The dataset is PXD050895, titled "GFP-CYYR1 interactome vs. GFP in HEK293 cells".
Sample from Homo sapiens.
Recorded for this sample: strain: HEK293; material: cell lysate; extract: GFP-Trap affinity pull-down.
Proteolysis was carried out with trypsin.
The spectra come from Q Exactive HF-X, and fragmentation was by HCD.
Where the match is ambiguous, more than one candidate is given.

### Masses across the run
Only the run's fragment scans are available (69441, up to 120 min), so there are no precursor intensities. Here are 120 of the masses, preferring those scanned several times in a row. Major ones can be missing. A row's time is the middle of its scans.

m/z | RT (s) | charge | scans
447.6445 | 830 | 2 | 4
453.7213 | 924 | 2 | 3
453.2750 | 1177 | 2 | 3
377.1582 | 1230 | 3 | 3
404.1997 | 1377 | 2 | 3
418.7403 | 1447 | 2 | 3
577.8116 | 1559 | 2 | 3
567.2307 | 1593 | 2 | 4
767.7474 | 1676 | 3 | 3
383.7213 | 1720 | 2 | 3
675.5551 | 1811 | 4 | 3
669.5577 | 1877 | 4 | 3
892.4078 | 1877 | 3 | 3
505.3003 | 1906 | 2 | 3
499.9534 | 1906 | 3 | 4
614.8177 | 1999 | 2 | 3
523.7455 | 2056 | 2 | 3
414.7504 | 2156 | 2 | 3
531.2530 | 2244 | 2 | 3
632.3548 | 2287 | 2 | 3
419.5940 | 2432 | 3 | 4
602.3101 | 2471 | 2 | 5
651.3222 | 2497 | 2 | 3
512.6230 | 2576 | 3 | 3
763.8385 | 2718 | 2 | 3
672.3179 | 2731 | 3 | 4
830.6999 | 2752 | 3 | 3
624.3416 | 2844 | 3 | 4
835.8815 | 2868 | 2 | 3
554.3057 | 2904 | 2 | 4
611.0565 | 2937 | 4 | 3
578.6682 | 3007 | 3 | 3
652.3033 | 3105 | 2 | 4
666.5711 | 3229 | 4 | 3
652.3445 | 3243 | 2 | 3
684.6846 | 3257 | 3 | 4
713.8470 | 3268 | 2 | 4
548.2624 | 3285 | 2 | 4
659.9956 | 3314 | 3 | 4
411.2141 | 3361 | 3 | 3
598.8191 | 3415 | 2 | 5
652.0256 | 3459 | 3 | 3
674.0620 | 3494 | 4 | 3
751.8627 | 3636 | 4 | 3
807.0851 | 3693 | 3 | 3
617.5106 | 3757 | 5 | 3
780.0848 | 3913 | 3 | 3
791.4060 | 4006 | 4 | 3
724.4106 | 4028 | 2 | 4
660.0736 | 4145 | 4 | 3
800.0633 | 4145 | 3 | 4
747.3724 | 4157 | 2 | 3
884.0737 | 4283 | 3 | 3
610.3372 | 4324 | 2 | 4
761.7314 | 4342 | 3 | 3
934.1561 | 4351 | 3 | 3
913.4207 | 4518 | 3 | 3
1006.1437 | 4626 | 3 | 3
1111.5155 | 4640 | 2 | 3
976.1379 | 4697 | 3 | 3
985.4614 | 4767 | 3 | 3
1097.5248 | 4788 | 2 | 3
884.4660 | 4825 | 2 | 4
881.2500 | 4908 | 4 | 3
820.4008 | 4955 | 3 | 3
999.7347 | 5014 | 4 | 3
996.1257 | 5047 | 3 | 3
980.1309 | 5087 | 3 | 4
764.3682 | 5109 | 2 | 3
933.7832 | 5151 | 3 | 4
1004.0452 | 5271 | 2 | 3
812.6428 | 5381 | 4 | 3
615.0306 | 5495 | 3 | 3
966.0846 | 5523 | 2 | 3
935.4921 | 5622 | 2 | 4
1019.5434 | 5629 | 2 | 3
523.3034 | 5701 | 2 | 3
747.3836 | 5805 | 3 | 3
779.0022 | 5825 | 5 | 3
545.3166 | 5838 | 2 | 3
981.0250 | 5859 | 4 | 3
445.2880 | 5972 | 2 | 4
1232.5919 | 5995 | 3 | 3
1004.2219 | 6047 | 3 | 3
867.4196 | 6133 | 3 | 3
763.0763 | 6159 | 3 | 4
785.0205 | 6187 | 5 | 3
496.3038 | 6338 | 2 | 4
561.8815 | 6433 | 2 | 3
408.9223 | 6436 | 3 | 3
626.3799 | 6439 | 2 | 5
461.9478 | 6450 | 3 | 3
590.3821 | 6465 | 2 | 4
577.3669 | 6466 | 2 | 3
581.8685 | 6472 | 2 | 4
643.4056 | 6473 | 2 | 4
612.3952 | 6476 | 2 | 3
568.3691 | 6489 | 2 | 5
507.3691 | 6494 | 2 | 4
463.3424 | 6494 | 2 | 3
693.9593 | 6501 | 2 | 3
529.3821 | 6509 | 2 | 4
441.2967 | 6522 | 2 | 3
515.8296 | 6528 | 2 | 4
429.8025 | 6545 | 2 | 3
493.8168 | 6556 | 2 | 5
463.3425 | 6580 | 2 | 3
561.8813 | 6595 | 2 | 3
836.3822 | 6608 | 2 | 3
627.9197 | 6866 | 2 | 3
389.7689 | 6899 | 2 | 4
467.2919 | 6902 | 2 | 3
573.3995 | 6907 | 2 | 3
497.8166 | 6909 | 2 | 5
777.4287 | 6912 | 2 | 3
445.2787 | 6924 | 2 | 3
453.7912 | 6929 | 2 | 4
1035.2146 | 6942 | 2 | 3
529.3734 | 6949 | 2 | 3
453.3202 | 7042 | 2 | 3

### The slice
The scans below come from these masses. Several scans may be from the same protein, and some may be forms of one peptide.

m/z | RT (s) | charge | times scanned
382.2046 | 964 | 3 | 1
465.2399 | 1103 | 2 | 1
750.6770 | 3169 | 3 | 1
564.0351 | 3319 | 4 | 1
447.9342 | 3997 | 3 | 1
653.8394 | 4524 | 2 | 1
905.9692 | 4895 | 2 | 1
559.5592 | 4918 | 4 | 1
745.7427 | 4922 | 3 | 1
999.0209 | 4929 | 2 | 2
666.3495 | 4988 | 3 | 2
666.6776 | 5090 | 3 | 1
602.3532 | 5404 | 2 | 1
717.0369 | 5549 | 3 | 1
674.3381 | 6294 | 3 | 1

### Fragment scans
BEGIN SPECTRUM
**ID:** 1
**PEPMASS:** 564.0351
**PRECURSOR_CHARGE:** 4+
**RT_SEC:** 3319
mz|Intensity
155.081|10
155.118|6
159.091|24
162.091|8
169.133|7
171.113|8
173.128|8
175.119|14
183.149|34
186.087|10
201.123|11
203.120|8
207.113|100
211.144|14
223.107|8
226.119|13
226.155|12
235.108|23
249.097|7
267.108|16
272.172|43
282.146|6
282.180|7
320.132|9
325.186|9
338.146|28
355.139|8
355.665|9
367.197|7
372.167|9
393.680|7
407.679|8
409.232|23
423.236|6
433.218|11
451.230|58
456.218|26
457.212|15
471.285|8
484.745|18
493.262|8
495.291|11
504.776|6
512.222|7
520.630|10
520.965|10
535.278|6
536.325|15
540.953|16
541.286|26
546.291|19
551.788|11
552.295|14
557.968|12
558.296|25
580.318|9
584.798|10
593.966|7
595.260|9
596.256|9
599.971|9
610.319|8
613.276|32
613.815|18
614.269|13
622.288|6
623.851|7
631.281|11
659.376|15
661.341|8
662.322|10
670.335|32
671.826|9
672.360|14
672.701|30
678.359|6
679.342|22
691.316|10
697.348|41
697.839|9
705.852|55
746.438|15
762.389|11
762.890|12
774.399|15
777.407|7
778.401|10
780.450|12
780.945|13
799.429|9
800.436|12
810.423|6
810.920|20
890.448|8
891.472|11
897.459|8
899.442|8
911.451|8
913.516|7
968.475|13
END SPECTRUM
Call: ATAVMPDGQFKD[Dehydrated]ISLSDYKGK (prob. 15%); else ATAVMPD[Dehydrated]GQFKDISLSDYKGK (prob. 10%); else AT[Dehydrated]AVMPDGQFKDISLSDYKGK (prob. 10%); else none of these (prob. 65%)
Positional isomers that this scan does not fully resolve.
Fragment assignments, taking the likeliest candidate: y4 (495.291), y5 +D (610.319), y6 +S (697.348), y7 +L (810.423), y8 +S (897.459), y16(2+) (890.448), y16(3+) (593.966), b12(2+) (622.288), y6-H2O (679.342), b2-H2O (155.081), b3-H2O (226.119), b4-H2O (325.186), b12-H2O(2+) (613.276)

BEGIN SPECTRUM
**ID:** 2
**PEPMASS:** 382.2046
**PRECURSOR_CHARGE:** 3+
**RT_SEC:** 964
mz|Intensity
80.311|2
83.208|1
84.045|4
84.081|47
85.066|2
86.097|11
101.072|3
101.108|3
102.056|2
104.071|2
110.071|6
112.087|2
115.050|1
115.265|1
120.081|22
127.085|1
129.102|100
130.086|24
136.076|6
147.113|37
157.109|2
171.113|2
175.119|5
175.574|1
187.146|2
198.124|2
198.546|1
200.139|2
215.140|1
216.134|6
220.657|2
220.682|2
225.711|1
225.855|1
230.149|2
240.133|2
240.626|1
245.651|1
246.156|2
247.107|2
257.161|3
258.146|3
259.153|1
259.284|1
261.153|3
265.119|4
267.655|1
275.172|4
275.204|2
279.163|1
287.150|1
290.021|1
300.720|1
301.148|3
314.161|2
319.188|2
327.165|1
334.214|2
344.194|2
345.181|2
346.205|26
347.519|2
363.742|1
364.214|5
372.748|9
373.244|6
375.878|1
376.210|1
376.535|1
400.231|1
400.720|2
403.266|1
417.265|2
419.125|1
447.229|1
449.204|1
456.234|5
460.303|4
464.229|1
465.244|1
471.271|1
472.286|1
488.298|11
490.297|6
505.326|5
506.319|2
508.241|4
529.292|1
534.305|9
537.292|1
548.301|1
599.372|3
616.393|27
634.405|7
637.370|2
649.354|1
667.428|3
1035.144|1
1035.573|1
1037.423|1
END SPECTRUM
Call: SKEYFSKQK (prob. 99%)
Fragment assignments: y1 +K (147.113), y2 +Q (275.172), y3 +K (403.266), y4 +S (490.297), y4(2+) (245.651), y5 +F (637.370), y5(2+) (319.188), y6(2+) +Y (400.720), y7(2+) +E (465.244), y8(2+) +K (529.292), b2 +SK (216.134), b3 +E (345.181), b4 +Y (508.241), y1-H2O (129.102), y1-NH3 (130.086), y2-H2O (257.161), y2-NH3 (258.146), y4-H2O (472.286), y7-H2O(2+) (456.234), b2-H2O (198.124), b3-H2O (327.165), parent-NH3(3+) (376.535), internal SKQ (344.194), immonium E-H2O (84.045), immonium K-NH3 (84.081), immonium Q (101.072), immonium K (101.108), immonium E (102.056), immonium F (120.081), immonium Y (136.076)

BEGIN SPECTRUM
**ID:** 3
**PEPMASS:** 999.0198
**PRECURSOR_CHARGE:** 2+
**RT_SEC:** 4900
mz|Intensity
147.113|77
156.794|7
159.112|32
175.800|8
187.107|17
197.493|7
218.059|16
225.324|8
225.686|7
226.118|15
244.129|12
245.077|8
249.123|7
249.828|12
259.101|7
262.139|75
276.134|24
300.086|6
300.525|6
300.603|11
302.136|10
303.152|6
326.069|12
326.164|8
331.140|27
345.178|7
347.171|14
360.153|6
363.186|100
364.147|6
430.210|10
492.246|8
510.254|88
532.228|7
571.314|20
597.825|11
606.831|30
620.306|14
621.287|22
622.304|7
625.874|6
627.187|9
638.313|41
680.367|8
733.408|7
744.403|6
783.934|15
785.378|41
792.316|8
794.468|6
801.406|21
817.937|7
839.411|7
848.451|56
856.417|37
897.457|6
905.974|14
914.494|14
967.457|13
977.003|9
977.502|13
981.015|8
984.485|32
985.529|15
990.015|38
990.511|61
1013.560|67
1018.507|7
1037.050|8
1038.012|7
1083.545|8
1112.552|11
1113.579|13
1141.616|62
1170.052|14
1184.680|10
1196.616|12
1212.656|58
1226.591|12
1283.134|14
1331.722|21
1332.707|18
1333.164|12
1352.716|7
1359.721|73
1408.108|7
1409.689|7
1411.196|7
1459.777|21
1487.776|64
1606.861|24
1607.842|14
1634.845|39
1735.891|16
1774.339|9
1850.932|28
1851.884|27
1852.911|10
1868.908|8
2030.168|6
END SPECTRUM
Call: SVDETLRLVQAFQFTDK (prob. 99%)
Fragment assignments: y1 +K (147.113), y2 +D (262.139), y3 +T (363.186), y4 +F (510.254), y5 +Q (638.313), y6 +F (785.378), y7 +A (856.417), y8 +Q (984.485), y9 +V (1083.545), y10 +L (1196.616), y11 +R (1352.716), y12(2+) +L (733.408), y13(2+) +T (783.934), y14(2+) +E (848.451), y15(2+) +D (905.974), b2 +SV (187.107), b3 +D (302.136), b5 +ET (532.228), b7 +LR (801.406), b8 +L (914.494), b9 +V (1013.560), b10 +Q (1141.616), b10(2+) (571.314), b11 +A (1212.656), b11(2+) (606.831), b12 +F (1359.721), b12(2+) (680.367), b13 +Q (1487.776), b13(2+) (744.403), b14 +F (1634.845), b14(2+) (817.937), b15 +T (1735.891), b16 +D (1850.932), y2-H2O (244.129), y3-H2O (345.178), y4-H2O (492.246), y5-H2O (620.306), y5-NH3 (621.287), y8-NH3 (967.457), b8-NH3 (897.457), b11-H2O(2+) (597.825), a2 (159.112), a12 (1331.722), a13 (1459.777), a14 (1606.861), parent-H2O(2+) (990.015), parent-NH3(2+) (990.511), internal DE (245.077), internal FT (249.123), internal FQ (276.134), internal QAF (347.171), internal FTD (364.147)

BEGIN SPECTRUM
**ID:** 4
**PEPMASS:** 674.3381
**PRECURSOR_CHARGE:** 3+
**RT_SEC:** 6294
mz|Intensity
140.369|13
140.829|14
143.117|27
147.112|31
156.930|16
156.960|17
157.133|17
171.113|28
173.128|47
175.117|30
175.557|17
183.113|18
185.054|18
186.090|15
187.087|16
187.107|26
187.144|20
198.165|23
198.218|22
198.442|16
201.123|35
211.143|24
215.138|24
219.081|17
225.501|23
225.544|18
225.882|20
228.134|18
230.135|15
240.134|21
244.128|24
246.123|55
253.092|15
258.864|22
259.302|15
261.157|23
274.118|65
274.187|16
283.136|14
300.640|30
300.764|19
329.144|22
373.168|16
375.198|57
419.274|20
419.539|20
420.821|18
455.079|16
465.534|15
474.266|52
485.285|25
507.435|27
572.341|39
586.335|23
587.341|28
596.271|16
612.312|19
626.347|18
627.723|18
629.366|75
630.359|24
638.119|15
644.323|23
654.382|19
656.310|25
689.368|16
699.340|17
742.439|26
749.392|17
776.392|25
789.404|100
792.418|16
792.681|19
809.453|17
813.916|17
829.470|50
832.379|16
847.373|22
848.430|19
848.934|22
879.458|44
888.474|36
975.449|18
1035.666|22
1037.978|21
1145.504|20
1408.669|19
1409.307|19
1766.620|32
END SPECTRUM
Call: SWSVGLSVADMVDSIVNNK (prob. 90%)
Fragment assignments: y1 +K (147.112), y2 +N (261.157), y3 +N (375.198), y4 +V (474.266), y7 +DSI (789.404), y8 +V (888.474), b2 +SW (274.118), y2-NH3 (244.128), b6-H2O (612.312), b7-H2O (699.340), a2 (246.123), internal SVAD (373.168)

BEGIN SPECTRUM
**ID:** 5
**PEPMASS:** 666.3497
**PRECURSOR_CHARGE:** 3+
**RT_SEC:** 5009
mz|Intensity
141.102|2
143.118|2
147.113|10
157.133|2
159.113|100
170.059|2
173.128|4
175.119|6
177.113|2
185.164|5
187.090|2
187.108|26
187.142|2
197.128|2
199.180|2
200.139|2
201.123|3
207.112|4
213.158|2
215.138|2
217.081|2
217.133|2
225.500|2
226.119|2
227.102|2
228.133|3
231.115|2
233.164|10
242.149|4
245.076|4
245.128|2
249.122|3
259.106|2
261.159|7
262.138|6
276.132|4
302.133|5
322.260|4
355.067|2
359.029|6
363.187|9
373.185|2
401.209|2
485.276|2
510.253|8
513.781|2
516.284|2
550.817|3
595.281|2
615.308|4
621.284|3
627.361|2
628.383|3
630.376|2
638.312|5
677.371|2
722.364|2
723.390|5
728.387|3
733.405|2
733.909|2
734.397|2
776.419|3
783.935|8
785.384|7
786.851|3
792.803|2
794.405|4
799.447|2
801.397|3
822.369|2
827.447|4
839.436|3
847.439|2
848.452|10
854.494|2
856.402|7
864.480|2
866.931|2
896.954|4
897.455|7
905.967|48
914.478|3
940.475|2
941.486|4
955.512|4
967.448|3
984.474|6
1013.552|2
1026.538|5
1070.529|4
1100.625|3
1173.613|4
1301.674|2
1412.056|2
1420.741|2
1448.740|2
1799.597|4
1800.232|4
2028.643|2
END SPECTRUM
The same neutral mass as scan 3, at another charge, but 2 min later. Recurring here: that scan's y4, y5, y6, y8, y12(2+), y13(2+), y14(2+) and y15(2+).
Call: SVDETLRLVQAFQFTDK (prob. 99%)
Fragment assignments: y1 +K (147.113), y2 +D (262.138), y3 +T (363.187), y4 +F (510.253), y5 +Q (638.312), y6 +F (785.384), y8 +QA (984.474), y12(2+) (733.405), y13(2+) +T (783.935), y14(2+) +E (848.452), y15(2+) +D (905.967), y16(2+) +V (955.512), b2 +SV (187.108), b3 +D (302.133), b7 (801.397), b7(2+) (401.209), b8 +L (914.478), b9 +V (1013.552), y5-NH3 (621.284), y8-NH3 (967.448), y14-H2O(2+) (839.436), y15-H2O(2+) (896.954), b8-NH3 (897.455), a2 (159.113), internal LV-CO (185.164), internal TL-CO (187.142), internal TL-H2O (197.128), internal VQ-CO (200.139), internal LV (213.158), internal TL (215.138), internal TD (217.081), internal VQ (228.133), internal DE (245.076), internal FT (249.122), internal FQ (276.132), y12(2+) M+1 (733.909)

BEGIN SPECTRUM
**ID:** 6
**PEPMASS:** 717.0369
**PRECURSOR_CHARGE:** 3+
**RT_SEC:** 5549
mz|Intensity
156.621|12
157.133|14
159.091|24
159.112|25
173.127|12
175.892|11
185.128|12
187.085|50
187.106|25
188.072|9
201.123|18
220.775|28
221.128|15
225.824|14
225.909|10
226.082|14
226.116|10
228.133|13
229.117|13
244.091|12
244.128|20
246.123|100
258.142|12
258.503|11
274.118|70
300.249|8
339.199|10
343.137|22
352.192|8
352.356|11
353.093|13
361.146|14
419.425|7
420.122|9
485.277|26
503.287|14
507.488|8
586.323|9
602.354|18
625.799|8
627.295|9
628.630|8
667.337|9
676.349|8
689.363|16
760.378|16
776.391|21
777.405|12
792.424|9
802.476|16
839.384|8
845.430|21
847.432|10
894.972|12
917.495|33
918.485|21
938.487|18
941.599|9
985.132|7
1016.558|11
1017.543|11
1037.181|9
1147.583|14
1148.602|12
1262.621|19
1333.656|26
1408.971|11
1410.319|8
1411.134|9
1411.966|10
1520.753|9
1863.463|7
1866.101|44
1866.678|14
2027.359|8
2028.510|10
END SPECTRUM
Against scan 4, this peptide measures about 128.10 Da heavier. Shared peaks include that scan's b2. Shifted by that mass: scan 4's y3 to 503.287 (y4 here), y4 to 602.354 (y5 here), y7 to 917.495 (y8 here), y8 to 1016.558 (y9 here).
Call: SWSVGLSVADMVDSIVNNKK (prob. 99%)
Fragment assignments: y4 (503.287), y5 +V (602.354), y7 +SI (802.476), y8 +D (917.495), y9 +V (1016.558), y10 +M (1147.583), y11 +D (1262.621), y12 +A (1333.656), y12(2+) (667.337), y14(2+) +SV (760.378), y16(2+) +GL (845.430), y17(2+) +V (894.972), y18(2+) +S (938.487), b2 +SW (274.118), b3 +S (361.146), y4-H2O (485.277), b3-H2O (343.137), a2 (246.123), internal SVG-H2O (226.116), internal SVG (244.128), internal GLS (258.142), immonium W (159.091)

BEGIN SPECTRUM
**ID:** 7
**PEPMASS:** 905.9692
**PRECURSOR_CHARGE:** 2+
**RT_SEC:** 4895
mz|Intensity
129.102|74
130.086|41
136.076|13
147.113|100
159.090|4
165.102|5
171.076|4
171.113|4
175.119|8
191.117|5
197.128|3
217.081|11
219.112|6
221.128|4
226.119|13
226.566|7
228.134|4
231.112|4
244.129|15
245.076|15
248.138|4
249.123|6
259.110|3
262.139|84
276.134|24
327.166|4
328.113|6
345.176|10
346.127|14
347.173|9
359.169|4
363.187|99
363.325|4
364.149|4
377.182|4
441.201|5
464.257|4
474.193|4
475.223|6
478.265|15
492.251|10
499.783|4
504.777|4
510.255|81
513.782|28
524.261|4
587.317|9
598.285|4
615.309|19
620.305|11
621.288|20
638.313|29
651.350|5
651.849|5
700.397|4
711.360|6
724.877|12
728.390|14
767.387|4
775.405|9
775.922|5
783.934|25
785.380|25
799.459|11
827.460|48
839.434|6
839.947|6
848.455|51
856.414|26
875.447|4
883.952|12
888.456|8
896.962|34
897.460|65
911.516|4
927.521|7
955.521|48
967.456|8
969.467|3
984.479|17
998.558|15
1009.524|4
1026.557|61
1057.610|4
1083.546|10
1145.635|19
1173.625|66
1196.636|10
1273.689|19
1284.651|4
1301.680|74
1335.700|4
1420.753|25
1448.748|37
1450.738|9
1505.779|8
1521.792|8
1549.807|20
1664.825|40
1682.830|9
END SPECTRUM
Against scan 3, this peptide measures about 186.10 Da lighter. The peaks in common include scan 3's y5, y6, y7, y8, y9, y10, y13(2+) and y14(2+). Moved by the same mass: scan 3's b5 to 346.127 (b3 here), b7 to 615.309 (b5 here), b8 to 728.390 (b6 here), b9 to 827.460 (b7 here), b10 to 955.521 (b8 here).
Call: DETLRLVQAFQFTDK (prob. 99%)
Fragment assignments: y1 +K (147.113), y2 +D (262.139), y3 +T (363.187), y4 +F (510.255), y5 +Q (638.313), y6 +F (785.380), y7 +A (856.414), y8 +Q (984.479), y9 +V (1083.546), y10 +L (1196.636), y13(2+) +TLR (783.934), y14(2+) +E (848.455), b2 +DE (245.076), b3 +T (346.127), b5 +LR (615.309), b6 +L (728.390), b7 +V (827.460), b8 +Q (955.521), b8(2+) (478.265), b9 +A (1026.557), b9(2+) (513.782), b10 +F (1173.625), b10(2+) (587.317), b11 +Q (1301.680), b11(2+) (651.350), b12 +F (1448.748), b12(2+) (724.877), b13 +T (1549.807), b13(2+) (775.405), b14 +D (1664.825), y1-H2O (129.102), y1-NH3 (130.086), y2-H2O (244.129), y3-H2O (345.176), y5-H2O (620.305), y5-NH3 (621.288), y8-NH3 (967.456), y11-NH3 (1335.700), y14-NH3(2+) (839.947), b3-H2O (328.113), b4-H2O (441.201), b5-NH3 (598.285), b6-NH3 (711.360), b9-NH3 (1009.524), b9-H2O(2+) (504.777), b11-NH3 (1284.651), a2 (217.081), a6 (700.397), a8 (927.521), a9 (998.558), a10 (1145.635), a11 (1273.689), a12 (1420.753), parent-H2O(2+) (896.962), parent-NH3(2+) (897.460), internal AF-CO (191.117), internal AF (219.112), internal FT-CO (221.128), internal VQ (228.134), internal FT-H2O (231.112), internal FQ-CO (248.138), internal FT (249.123), internal FQ (276.134), internal QAF (347.173), internal QFT-H2O (359.169), internal FTD (364.149), internal QFT (377.182), b11(2+) M+1 (651.849)

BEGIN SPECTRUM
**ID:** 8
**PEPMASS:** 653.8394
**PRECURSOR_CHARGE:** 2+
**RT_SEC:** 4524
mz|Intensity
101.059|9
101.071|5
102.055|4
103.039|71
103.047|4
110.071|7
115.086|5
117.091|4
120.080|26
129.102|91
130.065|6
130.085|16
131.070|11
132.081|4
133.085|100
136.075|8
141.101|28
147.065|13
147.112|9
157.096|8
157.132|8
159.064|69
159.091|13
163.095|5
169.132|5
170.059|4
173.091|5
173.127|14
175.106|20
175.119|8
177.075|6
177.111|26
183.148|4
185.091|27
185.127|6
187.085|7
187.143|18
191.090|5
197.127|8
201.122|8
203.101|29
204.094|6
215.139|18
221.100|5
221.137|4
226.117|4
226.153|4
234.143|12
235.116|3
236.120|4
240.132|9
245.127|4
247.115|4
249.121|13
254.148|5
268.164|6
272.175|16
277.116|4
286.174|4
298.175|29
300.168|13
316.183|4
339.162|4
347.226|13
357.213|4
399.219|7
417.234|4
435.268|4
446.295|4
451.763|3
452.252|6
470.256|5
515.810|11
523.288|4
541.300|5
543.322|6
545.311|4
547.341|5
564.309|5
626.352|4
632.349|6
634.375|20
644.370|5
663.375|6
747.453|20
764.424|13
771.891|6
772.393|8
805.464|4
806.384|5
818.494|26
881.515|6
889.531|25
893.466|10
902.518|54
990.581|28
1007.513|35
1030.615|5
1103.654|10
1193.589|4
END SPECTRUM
Call: LWNETVELFR (prob. 90%)
Fragment assignments: y1 +R (175.119), y3 +LF (435.268), y4 +E (564.309), y5 +V (663.375), y6 +T (764.424), y7 +E (893.466), y8 +N (1007.513), y9 +W (1193.589), b2 +LW (300.168), a2 (272.175), immonium E (102.055), immonium F (120.080), immonium W (159.091)

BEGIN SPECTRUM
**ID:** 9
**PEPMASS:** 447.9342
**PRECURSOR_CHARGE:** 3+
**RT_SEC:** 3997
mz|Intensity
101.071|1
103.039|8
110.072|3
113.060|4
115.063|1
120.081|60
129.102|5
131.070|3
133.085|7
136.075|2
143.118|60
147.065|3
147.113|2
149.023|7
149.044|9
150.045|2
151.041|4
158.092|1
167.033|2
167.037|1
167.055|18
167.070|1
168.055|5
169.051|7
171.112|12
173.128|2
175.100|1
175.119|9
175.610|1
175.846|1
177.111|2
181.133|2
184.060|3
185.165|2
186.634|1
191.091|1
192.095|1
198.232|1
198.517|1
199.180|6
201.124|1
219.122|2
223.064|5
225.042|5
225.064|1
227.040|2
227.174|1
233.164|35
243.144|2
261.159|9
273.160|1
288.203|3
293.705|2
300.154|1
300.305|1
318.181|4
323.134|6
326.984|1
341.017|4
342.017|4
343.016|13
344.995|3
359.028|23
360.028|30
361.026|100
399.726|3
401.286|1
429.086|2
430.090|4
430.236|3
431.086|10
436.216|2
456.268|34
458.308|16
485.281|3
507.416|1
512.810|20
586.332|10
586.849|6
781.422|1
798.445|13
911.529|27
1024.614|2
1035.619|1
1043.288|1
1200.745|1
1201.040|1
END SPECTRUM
Call: GLFIID[Dehydrated]DKGILR (prob. 45%); else GLFIIDD[Dehydrated]KGILR (prob. 45%)
Positional isomers that this scan does not fully resolve.
Fragment assignments, taking the likeliest candidate: y1 +R (175.119), y2 +L (288.203), y3 +I (401.286), y4 +G (458.308), y5(2+) +K (293.705), y7 +D[Dehydrated]D (798.445), y7(2+) (399.726), y8 +I (911.529), y8(2+) (456.268), y9 +I (1024.614), y9(2+) (512.810), b2 +GL (171.112), b3 +F (318.181), y1-NH3 (158.092), y7-NH3 (781.422), a2 (143.118), immonium F (120.081)

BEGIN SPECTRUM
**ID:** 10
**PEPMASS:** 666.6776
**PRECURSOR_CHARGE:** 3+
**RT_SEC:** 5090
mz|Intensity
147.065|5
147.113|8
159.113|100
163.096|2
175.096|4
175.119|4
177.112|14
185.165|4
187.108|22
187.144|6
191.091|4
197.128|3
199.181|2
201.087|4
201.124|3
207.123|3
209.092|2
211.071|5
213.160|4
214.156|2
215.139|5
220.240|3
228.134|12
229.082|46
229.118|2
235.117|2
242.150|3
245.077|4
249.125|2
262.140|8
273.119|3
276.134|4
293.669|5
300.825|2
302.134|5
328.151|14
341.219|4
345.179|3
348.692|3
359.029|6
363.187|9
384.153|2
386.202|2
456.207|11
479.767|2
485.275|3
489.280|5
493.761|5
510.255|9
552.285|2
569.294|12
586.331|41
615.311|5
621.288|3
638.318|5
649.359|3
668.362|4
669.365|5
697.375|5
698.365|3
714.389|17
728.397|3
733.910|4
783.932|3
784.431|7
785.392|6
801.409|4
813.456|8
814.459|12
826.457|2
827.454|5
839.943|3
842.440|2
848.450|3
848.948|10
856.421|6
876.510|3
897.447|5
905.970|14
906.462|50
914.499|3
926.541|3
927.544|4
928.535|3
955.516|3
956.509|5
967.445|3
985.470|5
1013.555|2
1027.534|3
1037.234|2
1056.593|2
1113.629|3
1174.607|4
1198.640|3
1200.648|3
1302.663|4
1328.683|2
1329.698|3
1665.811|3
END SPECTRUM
Relative to scan 5, this peptide measures about 0.98 Da heavier. The peaks in common include scan 5's b8, b9, y1, y2, y3, y4, y5 and y6. Shifted by that mass, divided by the ion's charge: that scan's y8 to 985.470, y12(2+) to 733.910, y13(2+) to 784.431, y14(2+) to 848.948, y15(2+) to 906.462.
Call: SVDETLRLVQ[Deamidated]AFQFTDK (prob. 99%)
Fragment assignments: y1 +K (147.113), y2 +D (262.140), y3 +T (363.187), y4 +F (510.255), y5 +Q (638.318), y6 +F (785.392), y7 +A (856.421), y8 +Q[Deamidated] (985.470), y12(2+) (733.910), y13(2+) +T (784.431), y14(2+) +E (848.948), y15(2+) +D (906.462), b2 +SV (187.108), b3 +D (302.134), b7 (801.409), b8 +L (914.499), b9 +V (1013.555), y3-H2O (345.179), y5-NH3 (621.288), y8-H2O (967.445), y11-H2O(2+) (668.362), y14-H2O(2+) (839.943), y15-H2O(2+) (897.447), a2 (159.113), internal LV-CO (185.165), internal TL-CO (187.144), internal TL-H2O (197.128), internal Q[Deamidated]A (201.087), internal VQ[Deamidated]-CO (201.124), internal LV (213.160), internal TL (215.139), internal VQ[Deamidated] (229.118), internal DE (245.077), internal FT (249.125), internal FQ (276.134)

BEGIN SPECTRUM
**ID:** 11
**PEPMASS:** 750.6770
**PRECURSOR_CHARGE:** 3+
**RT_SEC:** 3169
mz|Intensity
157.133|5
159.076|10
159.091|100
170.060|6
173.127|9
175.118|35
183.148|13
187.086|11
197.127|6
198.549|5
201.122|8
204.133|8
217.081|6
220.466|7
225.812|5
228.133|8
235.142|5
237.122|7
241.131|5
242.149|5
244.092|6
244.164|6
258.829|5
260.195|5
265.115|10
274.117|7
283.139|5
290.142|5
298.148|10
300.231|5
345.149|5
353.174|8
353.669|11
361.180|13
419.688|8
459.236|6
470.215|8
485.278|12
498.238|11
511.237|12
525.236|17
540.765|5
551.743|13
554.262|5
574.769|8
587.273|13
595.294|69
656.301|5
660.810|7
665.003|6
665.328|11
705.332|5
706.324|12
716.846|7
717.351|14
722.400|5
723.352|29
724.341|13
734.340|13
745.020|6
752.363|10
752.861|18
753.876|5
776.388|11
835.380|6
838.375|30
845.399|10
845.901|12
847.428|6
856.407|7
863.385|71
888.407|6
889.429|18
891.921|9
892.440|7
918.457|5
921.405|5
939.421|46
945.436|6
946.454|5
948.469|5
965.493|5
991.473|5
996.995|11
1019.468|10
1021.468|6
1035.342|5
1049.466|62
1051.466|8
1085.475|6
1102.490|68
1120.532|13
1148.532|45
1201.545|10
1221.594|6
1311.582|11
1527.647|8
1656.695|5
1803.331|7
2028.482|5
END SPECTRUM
Call: VSREDFEWVYTDQPHADR (prob. 99%)
Fragment assignments: y1 +R (175.118), y2 +D (290.142), y3 +A (361.180), y4 +H (498.238), y5 +P (595.294), y5(2+) (298.148), y6 +Q (723.352), y7 +D (838.375), y7(2+) (419.688), y8 +T (939.421), y8(2+) (470.215), y9 +Y (1102.490), y9(2+) (551.743), y10 +V (1201.545), b5 (587.273), b6 +F (734.340), b7 +E (863.385), b8 +W (1049.466), b8(2+) (525.236), b9 +V (1148.532), b9(2+) (574.769), b10 +Y (1311.582), b10(2+) (656.301), b12 +TD (1527.647), b15(2+) +QPH (945.436), y6-H2O (705.332), y6-NH3 (706.324), y6-H2O(2+) (353.174), y6-NH3(2+) (353.669), y8-H2O (921.405), y9-NH3 (1085.475), a8 (1021.468), a9 (1120.532), internal TD (217.081), internal YT-CO (237.122), internal DQ (244.092), internal YT (265.115), immonium W (159.091)

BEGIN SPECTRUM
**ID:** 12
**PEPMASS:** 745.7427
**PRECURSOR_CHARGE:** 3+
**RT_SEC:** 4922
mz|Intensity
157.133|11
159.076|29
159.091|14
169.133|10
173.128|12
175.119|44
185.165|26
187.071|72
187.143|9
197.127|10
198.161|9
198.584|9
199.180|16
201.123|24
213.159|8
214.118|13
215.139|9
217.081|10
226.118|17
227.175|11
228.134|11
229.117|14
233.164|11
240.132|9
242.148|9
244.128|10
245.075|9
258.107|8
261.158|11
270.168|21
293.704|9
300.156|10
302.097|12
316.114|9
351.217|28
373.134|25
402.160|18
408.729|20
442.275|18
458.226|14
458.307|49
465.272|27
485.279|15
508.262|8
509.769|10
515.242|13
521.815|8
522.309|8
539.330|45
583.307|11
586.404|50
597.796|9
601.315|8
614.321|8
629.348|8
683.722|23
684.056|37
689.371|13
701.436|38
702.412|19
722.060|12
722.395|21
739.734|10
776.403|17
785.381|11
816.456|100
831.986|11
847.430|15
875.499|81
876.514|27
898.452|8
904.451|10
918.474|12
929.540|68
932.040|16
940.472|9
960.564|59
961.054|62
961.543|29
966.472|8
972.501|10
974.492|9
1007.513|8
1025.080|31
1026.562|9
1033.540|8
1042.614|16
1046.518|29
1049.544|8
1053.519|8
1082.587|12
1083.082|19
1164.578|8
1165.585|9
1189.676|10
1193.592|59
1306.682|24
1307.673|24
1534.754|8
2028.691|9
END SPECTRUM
Call: ADEGISFRGLFIIDDKGILR (prob. 99%)
Fragment assignments: y1 +R (175.119), y4 +GIL (458.307), y5 +K (586.404), y5(2+) (293.704), y6 +D (701.436), y6(2+) (351.217), y7 +D (816.456), y7(2+) (408.729), y8 +I (929.540), y8(2+) (465.272), y9 +I (1042.614), y9(2+) (521.815), y10 +F (1189.676), y14(2+) (831.986), y15(2+) +S (875.499), y16(2+) +I (932.040), y17(2+) +G (960.564), y18(2+) +E (1025.080), y18(3+) (683.722), y19(2+) +D (1082.587), y19(3+) (722.060), b2 +AD (187.071), b3 +E (316.114), b4 +G (373.134), b10 (1046.518), b11 +F (1193.592), b12 +I (1306.682), b9-H2O(2+) (458.226), a2 (159.076), parent-H2O(3+) (739.734), internal IS-CO (173.128), internal II-CO (199.180), internal IS (201.123), internal DE-CO (217.081), internal II (227.175), internal ID (229.117), internal LF-CO (233.164), internal DK (244.128), internal DE (245.075), internal LF (261.158), internal EGI (300.156), internal DEG (302.097), y18(3+) M+1 (684.056), y19(3+) M+1 (722.395), y19(2+) M+1 (1083.082)

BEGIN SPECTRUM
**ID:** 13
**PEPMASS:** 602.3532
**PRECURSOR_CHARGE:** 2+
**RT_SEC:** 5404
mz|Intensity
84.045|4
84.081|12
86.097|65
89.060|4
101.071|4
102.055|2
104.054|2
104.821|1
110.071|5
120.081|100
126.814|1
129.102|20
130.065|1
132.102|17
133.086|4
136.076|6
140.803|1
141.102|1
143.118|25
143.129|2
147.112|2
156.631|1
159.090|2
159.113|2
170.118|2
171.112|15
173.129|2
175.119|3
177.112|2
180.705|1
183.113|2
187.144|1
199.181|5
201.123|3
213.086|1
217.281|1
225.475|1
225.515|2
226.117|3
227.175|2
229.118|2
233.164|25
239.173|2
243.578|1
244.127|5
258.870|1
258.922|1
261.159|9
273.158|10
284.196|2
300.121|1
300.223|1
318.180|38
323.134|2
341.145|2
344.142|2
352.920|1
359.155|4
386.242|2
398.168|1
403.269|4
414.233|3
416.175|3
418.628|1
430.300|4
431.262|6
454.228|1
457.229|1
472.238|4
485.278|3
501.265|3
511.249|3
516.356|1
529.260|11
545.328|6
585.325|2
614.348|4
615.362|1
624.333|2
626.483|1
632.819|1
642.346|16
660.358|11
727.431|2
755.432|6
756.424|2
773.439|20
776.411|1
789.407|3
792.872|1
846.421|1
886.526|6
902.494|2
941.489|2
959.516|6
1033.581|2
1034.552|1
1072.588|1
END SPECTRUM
Call: GLFIIDDKGIL (prob. 99%)
Fragment assignments: y1 +L (132.102), y4 +KGI (430.300), y5 +D (545.328), y6 +D (660.358), y7 +I (773.439), y8 +I (886.526), y9 +F (1033.581), b2 +GL (171.112), b3 +F (318.180), b4 +I (431.262), b8 (902.494), b9 +G (959.516), y2-H2O (227.175), y3-H2O (284.196), y6-H2O (642.346), y7-H2O (755.432), a2 (143.118), a4 (403.269), internal ID-CO (201.123), internal ID (229.118), internal LF-CO (233.164), internal DK (244.127), internal LF (261.159), internal IDD (344.142), internal DDK (359.155), internal DKGI (414.233), internal DDKG (416.175), internal IIDD (457.229), internal IDDK (472.238), immonium K-NH3 (84.081), immonium L/I (86.097), immonium F (120.081)

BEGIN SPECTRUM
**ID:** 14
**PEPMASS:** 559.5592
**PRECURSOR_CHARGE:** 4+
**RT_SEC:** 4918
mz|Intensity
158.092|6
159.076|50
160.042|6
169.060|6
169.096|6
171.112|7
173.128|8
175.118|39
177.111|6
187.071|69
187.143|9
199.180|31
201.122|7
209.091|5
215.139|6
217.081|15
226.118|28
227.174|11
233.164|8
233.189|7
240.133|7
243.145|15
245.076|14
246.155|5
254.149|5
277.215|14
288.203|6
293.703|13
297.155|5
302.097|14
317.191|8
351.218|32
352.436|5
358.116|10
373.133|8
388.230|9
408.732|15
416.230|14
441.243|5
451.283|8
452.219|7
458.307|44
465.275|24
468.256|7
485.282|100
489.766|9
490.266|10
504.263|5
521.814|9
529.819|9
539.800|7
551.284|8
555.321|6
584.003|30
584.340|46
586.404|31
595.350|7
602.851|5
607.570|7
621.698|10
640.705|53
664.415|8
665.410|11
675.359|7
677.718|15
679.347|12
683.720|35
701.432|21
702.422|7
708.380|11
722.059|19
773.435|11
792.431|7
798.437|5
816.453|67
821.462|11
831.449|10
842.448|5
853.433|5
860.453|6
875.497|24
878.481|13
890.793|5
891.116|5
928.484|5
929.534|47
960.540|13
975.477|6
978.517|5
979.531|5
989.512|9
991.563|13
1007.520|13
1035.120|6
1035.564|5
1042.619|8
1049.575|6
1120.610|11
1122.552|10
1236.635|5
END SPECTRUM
Same neutral mass as scan 12, in a different charge state and at about the same time. Shared peaks include that scan's y7(2+), y8, y8(2+), y9, y9(2+), y15(2+), y18(3+) and y19(3+).
Call: ADEGISFRGLFIIDDKGILR (prob. 99%)
Fragment assignments: y1 +R (175.118), y2 +L (288.203), y4 +GI (458.307), y5 +K (586.404), y5(2+) (293.703), y6 +D (701.432), y6(2+) (351.218), y7 +D (816.453), y7(2+) (408.732), y8 +I (929.534), y8(2+) (465.275), y9 +I (1042.619), y9(2+) (521.814), y10(2+) +F (595.350), y15(2+) (875.497), y15(3+) (584.003), y16(3+) +I (621.698), y17(2+) +G (960.540), y17(3+) (640.705), y18(3+) +E (683.720), y19(3+) +D (722.059), b2 +AD (187.071), b4 +EG (373.133), y1-NH3 (158.092), y7-H2O (798.437), b2-H2O (169.060), a2 (159.076), internal GI (171.112), internal IS-CO (173.128), internal II-CO (199.180), internal IS (201.122), internal DE-CO (217.081), internal II (227.174), internal DE (245.076), internal DEG (302.097), y15(3+) M+1 (584.340)

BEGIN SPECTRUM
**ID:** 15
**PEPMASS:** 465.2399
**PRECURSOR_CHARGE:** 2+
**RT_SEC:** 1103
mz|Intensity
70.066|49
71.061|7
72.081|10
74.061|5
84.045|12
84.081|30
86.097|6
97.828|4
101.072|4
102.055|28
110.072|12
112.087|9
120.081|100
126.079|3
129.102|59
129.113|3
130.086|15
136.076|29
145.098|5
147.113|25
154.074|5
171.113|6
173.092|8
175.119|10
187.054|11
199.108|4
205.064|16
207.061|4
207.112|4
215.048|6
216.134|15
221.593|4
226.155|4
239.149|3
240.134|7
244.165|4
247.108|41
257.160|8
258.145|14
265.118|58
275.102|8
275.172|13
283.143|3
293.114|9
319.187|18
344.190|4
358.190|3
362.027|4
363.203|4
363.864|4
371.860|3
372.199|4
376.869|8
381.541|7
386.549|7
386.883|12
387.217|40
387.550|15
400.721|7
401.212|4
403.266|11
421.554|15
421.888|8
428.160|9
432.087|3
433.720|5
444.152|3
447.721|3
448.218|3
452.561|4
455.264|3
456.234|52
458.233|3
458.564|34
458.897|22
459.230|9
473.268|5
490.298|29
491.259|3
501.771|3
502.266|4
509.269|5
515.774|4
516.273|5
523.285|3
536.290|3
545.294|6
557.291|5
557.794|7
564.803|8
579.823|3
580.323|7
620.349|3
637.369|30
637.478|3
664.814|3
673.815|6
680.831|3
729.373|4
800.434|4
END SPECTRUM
Relative to scan 2, the neutral mass is about 215.13 Da lighter. Recurring here: scan 2's y1, y2, y3, y4, y5, y5(2+) and y6(2+). Shifted by that mass: scan 2's b4 to 293.114 (b2 here).
Call: EYFSKQK (prob. 99%)
Fragment assignments: y1 +K (147.113), y2 +Q (275.172), y3 +K (403.266), y4 +S (490.298), y5 +F (637.369), y5(2+) (319.187), y6 +Y (800.434), y6(2+) (400.721), b2 +EY (293.114), y1-H2O (129.102), y1-NH3 (130.086), y2-H2O (257.160), y2-NH3 (258.145), y4-NH3 (473.268), y5-NH3 (620.349), b2-H2O (275.102), a1 (102.055), a2 (265.118), parent-H2O(2+) (456.234), internal FSK (363.203), internal FSKQ (491.259), immonium E-H2O (84.045), immonium K-NH3 (84.081), immonium Q (101.072), immonium F (120.081), immonium Y (136.076)

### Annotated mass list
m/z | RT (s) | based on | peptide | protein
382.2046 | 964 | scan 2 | SKEYFSKQK | PRDX1
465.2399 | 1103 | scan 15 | EYFSKQK | PRDX1
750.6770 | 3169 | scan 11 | VSREDFEWVYTDQPHADR | DEGS1
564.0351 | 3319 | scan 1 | ATAVMPDGQFKD[Dehydrated]ISLSDYKGK (only a guess) | PRDX1, if the peptide is right
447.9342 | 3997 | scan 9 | GLFIID[Dehydrated]DKGILR (site uncertain) | PRDX1 (or a close relative)
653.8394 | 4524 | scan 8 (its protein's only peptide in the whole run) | LWNETVELFR | DEPDC1B (rests on one peptide)
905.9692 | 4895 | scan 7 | DETLRLVQAFQFTDK | PRDX1
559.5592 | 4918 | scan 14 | ADEGISFRGLFIIDDKGILR | PRDX1
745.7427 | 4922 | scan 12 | ADEGISFRGLFIIDDKGILR | PRDX1
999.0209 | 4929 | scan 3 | SVDETLRLVQAFQFTDK | PRDX1
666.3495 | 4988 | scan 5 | SVDETLRLVQAFQFTDK | PRDX1
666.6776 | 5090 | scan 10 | SVDETLRLVQ[Deamidated]AFQFTDK | PRDX1
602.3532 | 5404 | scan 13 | GLFIIDDKGIL | PRDX1 (or a close relative)
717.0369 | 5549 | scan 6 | SWSVGLSVADMVDSIVNNKK | UEVLD
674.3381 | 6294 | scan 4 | SWSVGLSVADMVDSIVNNK | UEVLD

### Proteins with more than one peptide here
- Scans 2, 3, 5, 7, 9, 10, 12, 13, 14 and 15: 7 peptides of Peroxiredoxin-1 (PRDX1, Q06830). These scans cover residues 121-140, 152-168 and 191-199 of its 199 residues. 2 of the peptides could also come from a close relative. Scan 1 may belong here too.
- Scans 4 and 6: 2 peptides of Ubiquitin-conjugating enzyme E2 variant 3 (UEVLD, Q8IX04). These scans cover residues 387-406 of its 471 residues.